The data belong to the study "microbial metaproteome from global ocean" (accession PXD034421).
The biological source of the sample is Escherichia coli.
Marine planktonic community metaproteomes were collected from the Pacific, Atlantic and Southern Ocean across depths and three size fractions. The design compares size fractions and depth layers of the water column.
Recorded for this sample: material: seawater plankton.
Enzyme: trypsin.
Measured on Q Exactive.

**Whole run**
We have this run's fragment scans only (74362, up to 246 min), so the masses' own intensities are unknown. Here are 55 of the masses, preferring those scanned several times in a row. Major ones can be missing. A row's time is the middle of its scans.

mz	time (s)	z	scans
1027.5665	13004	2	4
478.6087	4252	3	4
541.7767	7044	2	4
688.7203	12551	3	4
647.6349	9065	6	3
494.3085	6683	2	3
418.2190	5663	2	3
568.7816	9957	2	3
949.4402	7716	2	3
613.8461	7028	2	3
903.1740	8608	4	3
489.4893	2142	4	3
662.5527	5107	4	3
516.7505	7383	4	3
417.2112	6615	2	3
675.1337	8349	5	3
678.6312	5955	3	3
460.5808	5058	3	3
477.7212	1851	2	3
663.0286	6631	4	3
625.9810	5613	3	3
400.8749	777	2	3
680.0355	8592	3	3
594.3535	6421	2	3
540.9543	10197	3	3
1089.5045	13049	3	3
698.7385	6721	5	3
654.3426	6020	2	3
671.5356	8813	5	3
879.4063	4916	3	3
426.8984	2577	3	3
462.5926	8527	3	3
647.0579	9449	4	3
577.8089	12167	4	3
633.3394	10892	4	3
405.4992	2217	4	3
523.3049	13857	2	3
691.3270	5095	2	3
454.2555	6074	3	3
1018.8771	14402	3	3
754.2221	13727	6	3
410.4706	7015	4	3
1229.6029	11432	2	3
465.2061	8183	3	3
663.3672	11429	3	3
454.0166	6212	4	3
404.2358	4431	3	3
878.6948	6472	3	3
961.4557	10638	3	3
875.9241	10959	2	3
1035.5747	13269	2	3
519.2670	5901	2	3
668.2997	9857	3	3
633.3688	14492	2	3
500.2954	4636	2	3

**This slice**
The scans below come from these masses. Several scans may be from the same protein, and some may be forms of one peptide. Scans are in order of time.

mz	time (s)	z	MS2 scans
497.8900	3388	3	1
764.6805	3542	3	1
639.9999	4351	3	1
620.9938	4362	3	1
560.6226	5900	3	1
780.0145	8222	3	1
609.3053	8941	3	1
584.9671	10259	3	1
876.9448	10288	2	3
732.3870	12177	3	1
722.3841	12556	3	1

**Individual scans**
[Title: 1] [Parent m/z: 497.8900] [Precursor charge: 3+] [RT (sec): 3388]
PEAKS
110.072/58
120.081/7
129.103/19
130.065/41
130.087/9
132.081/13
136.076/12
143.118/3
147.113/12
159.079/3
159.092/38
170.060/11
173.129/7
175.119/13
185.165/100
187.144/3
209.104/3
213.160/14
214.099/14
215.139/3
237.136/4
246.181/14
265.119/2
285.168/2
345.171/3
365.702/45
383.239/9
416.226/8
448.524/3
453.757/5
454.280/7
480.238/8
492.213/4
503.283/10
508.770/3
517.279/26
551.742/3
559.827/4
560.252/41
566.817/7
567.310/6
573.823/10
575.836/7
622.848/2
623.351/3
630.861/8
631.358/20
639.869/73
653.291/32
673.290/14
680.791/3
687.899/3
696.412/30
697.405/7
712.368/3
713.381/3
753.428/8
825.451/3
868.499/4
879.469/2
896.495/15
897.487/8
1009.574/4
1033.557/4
Best match: WWC[Carbamidomethyl]NDGRTPGSR
Estimated probability: 99%
Source protein: Lysozyme C (LYZ, P00698, Gallus gallus), a common contaminant
Assignments: 159.092 is immonium W; 175.119 is y1; 345.171 is a2; 365.702 is y7²⁺; 416.226 is y4; 480.238 is y9²⁺; 492.213 is parent-NH3³⁺; 551.742 is y10-NH3²⁺; 560.252 is y10²⁺; 653.291 is y11²⁺

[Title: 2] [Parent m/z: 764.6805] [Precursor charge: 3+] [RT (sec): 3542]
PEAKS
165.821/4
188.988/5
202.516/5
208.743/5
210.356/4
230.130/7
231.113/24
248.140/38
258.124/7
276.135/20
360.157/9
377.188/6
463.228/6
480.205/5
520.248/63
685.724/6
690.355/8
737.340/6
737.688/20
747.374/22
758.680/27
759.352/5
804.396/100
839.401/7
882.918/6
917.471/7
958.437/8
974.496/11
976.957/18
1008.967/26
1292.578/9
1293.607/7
Best match: QFTSSSSM[Oxidation]KGSC[Propionamide]GIGGGIGGGSSR
Estimated probability: 35%
Other possibilities: something else - 65%
Assignments: 248.140 is a2; 258.124 is b2-H2O; 276.135 is b2; 360.157 is b3-NH3; 377.188 is b3; 463.228 is y5; 520.248 is y6; 690.355 is y8; 747.374 is y9; 758.680 is parent-H2O³⁺; 804.396 is y10; 917.471 is y11; 958.437 is y21²⁺; 974.496 is y12; 976.957 is y22-CH4SO²⁺; 1008.967 is y22²⁺

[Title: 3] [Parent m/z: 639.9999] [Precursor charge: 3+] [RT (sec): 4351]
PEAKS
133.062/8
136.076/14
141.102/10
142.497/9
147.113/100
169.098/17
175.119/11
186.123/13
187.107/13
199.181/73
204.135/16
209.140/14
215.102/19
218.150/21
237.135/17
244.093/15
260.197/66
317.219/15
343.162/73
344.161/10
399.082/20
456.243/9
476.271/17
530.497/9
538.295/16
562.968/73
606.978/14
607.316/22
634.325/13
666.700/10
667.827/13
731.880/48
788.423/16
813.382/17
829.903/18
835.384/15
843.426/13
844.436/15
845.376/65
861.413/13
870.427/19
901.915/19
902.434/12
Best match: VDQLK[Carbamidomethyl]SDQSRLDSELK
Estimated probability: 35%
Other possibilities: VDQLKSD[Carbamidomethyl]QSRLDSELK - 35%; something else - 30%
Positional isomers that this scan does not fully resolve.
Assignments (best match): 147.113 is y1; 187.107 is a2; 215.102 is b2; 244.093 is int(DQ); 260.197 is y2; 343.162 is b3; 456.243 is b4; 476.271 is y4; 538.295 is y9²⁺; 606.978 is y15³⁺; 607.316 is y15³⁺ 13C; 634.325 is parent-NH3³⁺; 731.880 is y12²⁺; 788.423 is y13²⁺; 829.903 is b14²⁺; 843.426 is b7

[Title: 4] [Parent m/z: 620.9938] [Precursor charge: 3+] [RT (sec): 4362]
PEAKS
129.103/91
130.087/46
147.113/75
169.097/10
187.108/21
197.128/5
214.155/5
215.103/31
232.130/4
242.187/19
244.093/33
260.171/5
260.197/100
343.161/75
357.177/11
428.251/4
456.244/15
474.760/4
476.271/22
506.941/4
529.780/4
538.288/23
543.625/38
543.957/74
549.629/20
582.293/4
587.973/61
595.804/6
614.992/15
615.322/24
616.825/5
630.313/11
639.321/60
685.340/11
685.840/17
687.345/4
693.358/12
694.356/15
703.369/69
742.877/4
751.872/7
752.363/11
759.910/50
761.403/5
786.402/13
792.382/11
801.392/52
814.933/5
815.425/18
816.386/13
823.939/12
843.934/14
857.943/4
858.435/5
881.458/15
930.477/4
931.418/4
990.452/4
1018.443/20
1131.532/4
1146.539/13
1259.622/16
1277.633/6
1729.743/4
Best match: VDQLKSDQSRLDSELK
Estimated probability: 99%
Assignments: 129.103 is y1-H2O; 130.087 is y1-NH3; 147.113 is y1; 187.108 is a2; 215.103 is b2; 242.187 is y2-H2O; 244.093 is int(DQ); 260.197 is y2; 343.161 is b3; 357.177 is int(DQL); 428.251 is a4; 456.244 is b4; 476.271 is y4; 506.941 is y13³⁺; 529.780 is y9-NH3²⁺; 538.288 is y9²⁺; 549.629 is y14³⁺; 587.973 is y15³⁺; 595.804 is y10²⁺; 614.992 is parent-H2O³⁺; 615.322 is parent-NH3³⁺; 630.313 is y11-H2O²⁺; 639.321 is y11²⁺; 693.358 is b12²⁺; 703.369 is y12²⁺; 759.910 is y13²⁺; 786.402 is b7; 792.382 is b14-H2O²⁺; 801.392 is b14²⁺; 814.933 is y14-H2O²⁺; 815.425 is y14-NH3²⁺; 823.939 is y14²⁺; 857.943 is b15²⁺; 881.458 is y15²⁺; 1259.622 is y11-H2O; 1277.633 is y11

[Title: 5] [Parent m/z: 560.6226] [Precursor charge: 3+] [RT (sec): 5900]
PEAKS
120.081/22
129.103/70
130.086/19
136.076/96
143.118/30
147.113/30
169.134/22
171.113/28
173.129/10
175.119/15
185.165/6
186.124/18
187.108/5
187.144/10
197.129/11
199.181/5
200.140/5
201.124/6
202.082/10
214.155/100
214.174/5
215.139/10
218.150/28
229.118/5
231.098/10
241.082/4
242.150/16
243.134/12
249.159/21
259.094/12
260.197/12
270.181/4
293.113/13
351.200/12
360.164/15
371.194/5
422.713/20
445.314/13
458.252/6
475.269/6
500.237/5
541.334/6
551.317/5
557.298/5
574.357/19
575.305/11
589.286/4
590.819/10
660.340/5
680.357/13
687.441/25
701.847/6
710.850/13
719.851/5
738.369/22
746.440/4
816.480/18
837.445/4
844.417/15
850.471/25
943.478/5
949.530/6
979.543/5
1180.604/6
Best match: [Carbamidomethyl]-ALEESNYELEGKIK
Estimated probability: 70%
Other possibilities: something else - 30%
Assignments: 129.103 is y1-H2O; 130.086 is y1-NH3; 136.076 is immonium Y; 147.113 is y1; 186.124 is int(GK); 202.082 is int(SN); 214.155 is a2; 215.139 is int(LE-CO); 231.098 is int(EE-CO); 241.082 is int(EE-H2O); 242.150 is b2; 243.134 is int(LE); 259.094 is int(EE); 260.197 is y2; 293.113 is int(YE); 371.194 is b3; 445.314 is y4; 500.237 is b4; 574.357 is y5; 590.819 is y10²⁺; 687.441 is y6; 710.850 is y12-H2O²⁺; 719.851 is y12²⁺; 816.480 is y7; 979.543 is y8

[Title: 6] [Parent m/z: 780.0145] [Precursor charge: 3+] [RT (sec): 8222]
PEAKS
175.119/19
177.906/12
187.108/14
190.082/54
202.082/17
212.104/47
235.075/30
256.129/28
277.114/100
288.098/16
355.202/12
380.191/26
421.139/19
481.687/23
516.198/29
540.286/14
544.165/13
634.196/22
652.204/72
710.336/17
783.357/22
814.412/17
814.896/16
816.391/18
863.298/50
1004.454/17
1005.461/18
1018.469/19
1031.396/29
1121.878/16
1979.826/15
Best match: M[Oxidation]SGEC[Carbamidomethyl]APNVSVSVSTSHTTISGGG
Estimated probability: 90%
Assignments: 187.108 is int(VS); 190.082 is y3; 202.082 is int(SGG); 212.104 is int(PN); 235.075 is b2; 277.114 is y4; 421.139 is b4; 634.196 is b6-H2O; 652.204 is b6; 816.391 is y9; 863.298 is b8; 1004.454 is y11; 1005.461 is y11 13C; 1031.396 is b10-H2O

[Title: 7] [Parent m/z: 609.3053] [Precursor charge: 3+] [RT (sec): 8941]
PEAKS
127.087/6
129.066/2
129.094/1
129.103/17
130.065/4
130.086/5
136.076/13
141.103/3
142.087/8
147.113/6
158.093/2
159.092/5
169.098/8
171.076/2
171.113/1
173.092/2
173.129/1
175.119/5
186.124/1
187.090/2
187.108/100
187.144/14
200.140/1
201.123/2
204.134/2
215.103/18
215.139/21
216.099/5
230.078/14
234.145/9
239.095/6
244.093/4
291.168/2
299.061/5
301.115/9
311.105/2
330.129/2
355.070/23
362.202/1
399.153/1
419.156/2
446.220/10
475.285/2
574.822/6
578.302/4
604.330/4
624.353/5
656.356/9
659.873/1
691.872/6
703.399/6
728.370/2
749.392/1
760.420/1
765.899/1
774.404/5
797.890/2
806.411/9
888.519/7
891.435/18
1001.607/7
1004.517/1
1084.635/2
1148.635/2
Best match: DVDNAYM[Oxidation]IK[Carbamidomethyl]VELQSK
Estimated probability: 75%
Other possibilities: something else - 25%
Assignments: 129.103 is y1-H2O; 130.086 is y1-NH3; 136.076 is immonium Y; 147.113 is y1; 173.092 is y3-NH3²⁺; 187.108 is a2; 215.103 is b2; 216.099 is int(QS); 230.078 is int(DN); 234.145 is y2; 301.115 is int(DNA); 311.105 is int(YM[Oxidation]); 330.129 is b3; 362.202 is y3; 475.285 is y4; 574.822 is y9²⁺; 604.330 is y5; 624.353 is y10-CH4SO²⁺; 656.356 is y10²⁺; 659.873 is y11-CH4SO²⁺; 691.872 is y11²⁺; 703.399 is y6; 774.404 is y13-CH4SO²⁺; 797.890 is y13-NH3²⁺; 806.411 is y13²⁺; 888.519 is y7; 1001.607 is y8; 1084.635 is y9-CH4SO; 1148.635 is y9

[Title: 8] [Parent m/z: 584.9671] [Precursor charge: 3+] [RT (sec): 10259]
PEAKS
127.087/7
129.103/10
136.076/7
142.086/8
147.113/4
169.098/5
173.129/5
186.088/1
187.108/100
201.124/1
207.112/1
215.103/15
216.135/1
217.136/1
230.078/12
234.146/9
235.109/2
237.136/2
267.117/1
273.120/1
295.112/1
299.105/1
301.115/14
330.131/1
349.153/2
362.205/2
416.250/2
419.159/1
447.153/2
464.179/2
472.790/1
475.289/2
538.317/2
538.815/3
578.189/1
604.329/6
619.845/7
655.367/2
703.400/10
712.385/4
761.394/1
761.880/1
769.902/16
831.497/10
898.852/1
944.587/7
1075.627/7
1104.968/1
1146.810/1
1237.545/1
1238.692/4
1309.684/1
Best match: DVDNAYMIKVELQSK
Estimated probability: 99%
Assignments: 129.103 is y1-H2O; 136.076 is immonium Y; 147.113 is y1; 186.088 is int(NA); 187.108 is a2; 207.112 is int(AY-CO); 215.103 is b2; 216.135 is y2-H2O; 230.078 is int(DN); 234.146 is y2; 235.109 is int(AY); 267.117 is int(YM-CO); 295.112 is int(YM); 301.115 is int(DNA); 330.131 is b3; 349.153 is int(NAY); 362.205 is y3; 416.250 is y7²⁺; 464.179 is int(DNAY); 472.790 is y8²⁺; 475.289 is y4; 538.317 is y9²⁺; 604.329 is y5; 619.845 is y10²⁺; 655.367 is y11²⁺; 703.400 is y6; 712.385 is y12²⁺; 761.394 is y13-NH3²⁺; 769.902 is y13²⁺; 831.497 is y7; 944.587 is y8; 1075.627 is y9; 1238.692 is y10

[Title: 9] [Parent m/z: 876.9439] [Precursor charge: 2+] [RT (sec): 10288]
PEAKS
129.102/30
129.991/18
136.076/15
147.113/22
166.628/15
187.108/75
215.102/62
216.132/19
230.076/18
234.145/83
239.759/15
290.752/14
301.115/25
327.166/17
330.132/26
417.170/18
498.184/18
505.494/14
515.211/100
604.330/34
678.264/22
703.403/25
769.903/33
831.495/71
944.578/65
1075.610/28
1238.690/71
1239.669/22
Same neutral mass as scan 8, at another charge and at about the same time. The peaks in common include that scan's y2, y5, y6, y7, y8, y9, y10 and y13²⁺.
Best match: DVDNAYMIKVELQSK
Estimated probability: 99%
Assignments: 129.102 is y1-H2O; 136.076 is immonium Y; 147.113 is y1; 187.108 is a2; 215.102 is b2; 216.132 is y2-H2O; 230.076 is int(DN); 234.145 is y2; 301.115 is int(DNA); 330.132 is b3; 498.184 is b5-NH3; 515.211 is b5; 604.330 is y5; 678.264 is b6; 703.403 is y6; 769.903 is y13²⁺; 831.495 is y7; 944.578 is y8; 1075.610 is y9; 1238.690 is y10

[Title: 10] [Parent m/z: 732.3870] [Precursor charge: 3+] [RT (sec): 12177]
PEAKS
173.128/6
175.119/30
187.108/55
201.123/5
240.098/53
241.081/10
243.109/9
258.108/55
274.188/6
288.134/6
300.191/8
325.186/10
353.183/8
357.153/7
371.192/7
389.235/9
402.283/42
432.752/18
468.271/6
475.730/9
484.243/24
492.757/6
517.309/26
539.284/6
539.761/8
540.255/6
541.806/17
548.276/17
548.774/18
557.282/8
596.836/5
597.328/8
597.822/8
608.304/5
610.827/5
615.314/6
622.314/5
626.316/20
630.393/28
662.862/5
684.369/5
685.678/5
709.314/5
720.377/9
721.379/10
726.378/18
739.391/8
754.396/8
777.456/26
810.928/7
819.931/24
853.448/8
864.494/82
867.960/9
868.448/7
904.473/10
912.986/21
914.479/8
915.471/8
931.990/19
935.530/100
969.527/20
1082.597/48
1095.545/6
Best match: EQIK[Carboxymethyl]SLNNQFASFIDKVR
Estimated probability: 75%
Other possibilities: something else - 25%
Assignments: 173.128 is int(SL-CO); 175.119 is y1; 201.123 is int(SL); 240.098 is b2-H2O; 241.081 is b2-NH3; 243.109 is int(NQ); 258.108 is b2; 274.188 is y2; 300.191 is int(IK[Carboxymethyl]); 353.183 is b3-H2O; 357.153 is int(NNQ); 371.192 is b3; 389.235 is y6²⁺; 402.283 is y3; 432.752 is y7²⁺; 468.271 is y8²⁺; 484.243 is b8-H2O²⁺; 517.309 is y4; 539.284 is b4-H2O; 541.806 is y9²⁺; 548.276 is b9-H2O²⁺; 548.774 is b9-H2O²⁺ 13C; 626.316 is b5-H2O; 630.393 is y5; 662.862 is y11²⁺; 726.378 is parent-H2O³⁺; 739.391 is b6-H2O; 777.456 is y6; 810.928 is y14-H2O²⁺; 819.931 is y14²⁺; 853.448 is b7-H2O; 864.494 is y7; 904.473 is y15-NH3²⁺; 912.986 is y15²⁺; 935.530 is y8; 969.527 is y16²⁺; 1082.597 is y9; 1095.545 is b9-H2O

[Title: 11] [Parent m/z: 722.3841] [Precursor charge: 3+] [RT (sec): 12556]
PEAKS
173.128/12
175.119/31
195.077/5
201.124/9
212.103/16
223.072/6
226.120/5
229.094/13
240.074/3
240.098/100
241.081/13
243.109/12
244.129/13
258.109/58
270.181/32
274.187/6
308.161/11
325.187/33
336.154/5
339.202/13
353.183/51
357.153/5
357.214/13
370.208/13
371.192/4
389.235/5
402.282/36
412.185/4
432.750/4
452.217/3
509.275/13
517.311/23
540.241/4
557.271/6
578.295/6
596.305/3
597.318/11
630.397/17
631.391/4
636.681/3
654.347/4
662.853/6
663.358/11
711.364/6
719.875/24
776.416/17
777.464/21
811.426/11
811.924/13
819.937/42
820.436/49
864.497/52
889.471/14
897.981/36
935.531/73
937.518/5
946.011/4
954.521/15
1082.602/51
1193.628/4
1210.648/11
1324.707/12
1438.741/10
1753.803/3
Best match: EQIK[Formyl]SLNNQFASFIDKVR
Estimated probability: 90%
Assignments: 173.128 is int(SL-CO); 175.119 is y1; 201.124 is int(SL); 226.120 is int(K[Formyl]S-H2O); 229.094 is int(NN); 240.098 is b2-H2O; 241.081 is b2-NH3; 243.109 is int(NQ); 244.129 is int(K[Formyl]S); 258.109 is b2; 270.181 is int(IK[Formyl]); 274.187 is y2; 339.202 is int(IK[Formyl]S-H2O); 353.183 is b3-H2O; 357.153 is int(NNQ); 357.214 is int(IK[Formyl]S); 371.192 is b3; 389.235 is y6²⁺; 402.282 is y3; 432.750 is y7²⁺; 509.275 is b4-H2O; 517.311 is y4; 596.305 is b5-H2O; 597.318 is y10-NH3²⁺; 630.397 is y5; 636.681 is y16³⁺; 654.347 is y11-NH3²⁺; 662.853 is y11²⁺; 711.364 is y12-NH3²⁺; 719.875 is y12²⁺; 776.416 is y13²⁺; 777.464 is y6; 811.426 is y14-NH3²⁺; 811.924 is y14-NH3²⁺ 13C; 819.937 is y14²⁺; 820.436 is y14²⁺ 13C; 864.497 is y7; 889.471 is y15-NH3²⁺; 897.981 is y15²⁺; 935.531 is y8; 946.011 is y16-NH3²⁺; 954.521 is y16²⁺; 1082.602 is y9; 1193.628 is y10-NH3; 1210.648 is y10; 1324.707 is y11; 1438.741 is y12

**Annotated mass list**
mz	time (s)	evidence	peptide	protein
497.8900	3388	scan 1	WWC[Carbamidomethyl]NDGRTPGSR	LYZ of Gallus gallus, a contaminant
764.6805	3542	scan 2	QFTSSSSM[Oxidation]KGSC[Propionamide]GIGGGIGGGSSR (only a guess)	-
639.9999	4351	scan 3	VDQLK[Carbamidomethyl]SDQSRLDSELK (only a guess)	-
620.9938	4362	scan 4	VDQLKSDQSRLDSELK	-
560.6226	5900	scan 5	[Carbamidomethyl]-ALEESNYELEGKIK (uncertain)	-
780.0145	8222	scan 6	M[Oxidation]SGEC[Carbamidomethyl]APNVSVSVSTSHTTISGGG	-
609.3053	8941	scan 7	DVDNAYM[Oxidation]IK[Carbamidomethyl]VELQSK (uncertain)	-
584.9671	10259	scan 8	DVDNAYMIKVELQSK	-
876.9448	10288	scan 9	DVDNAYMIKVELQSK	-
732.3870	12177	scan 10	EQIK[Carboxymethyl]SLNNQFASFIDKVR (uncertain)	-
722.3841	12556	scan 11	EQIK[Formyl]SLNNQFASFIDKVR	-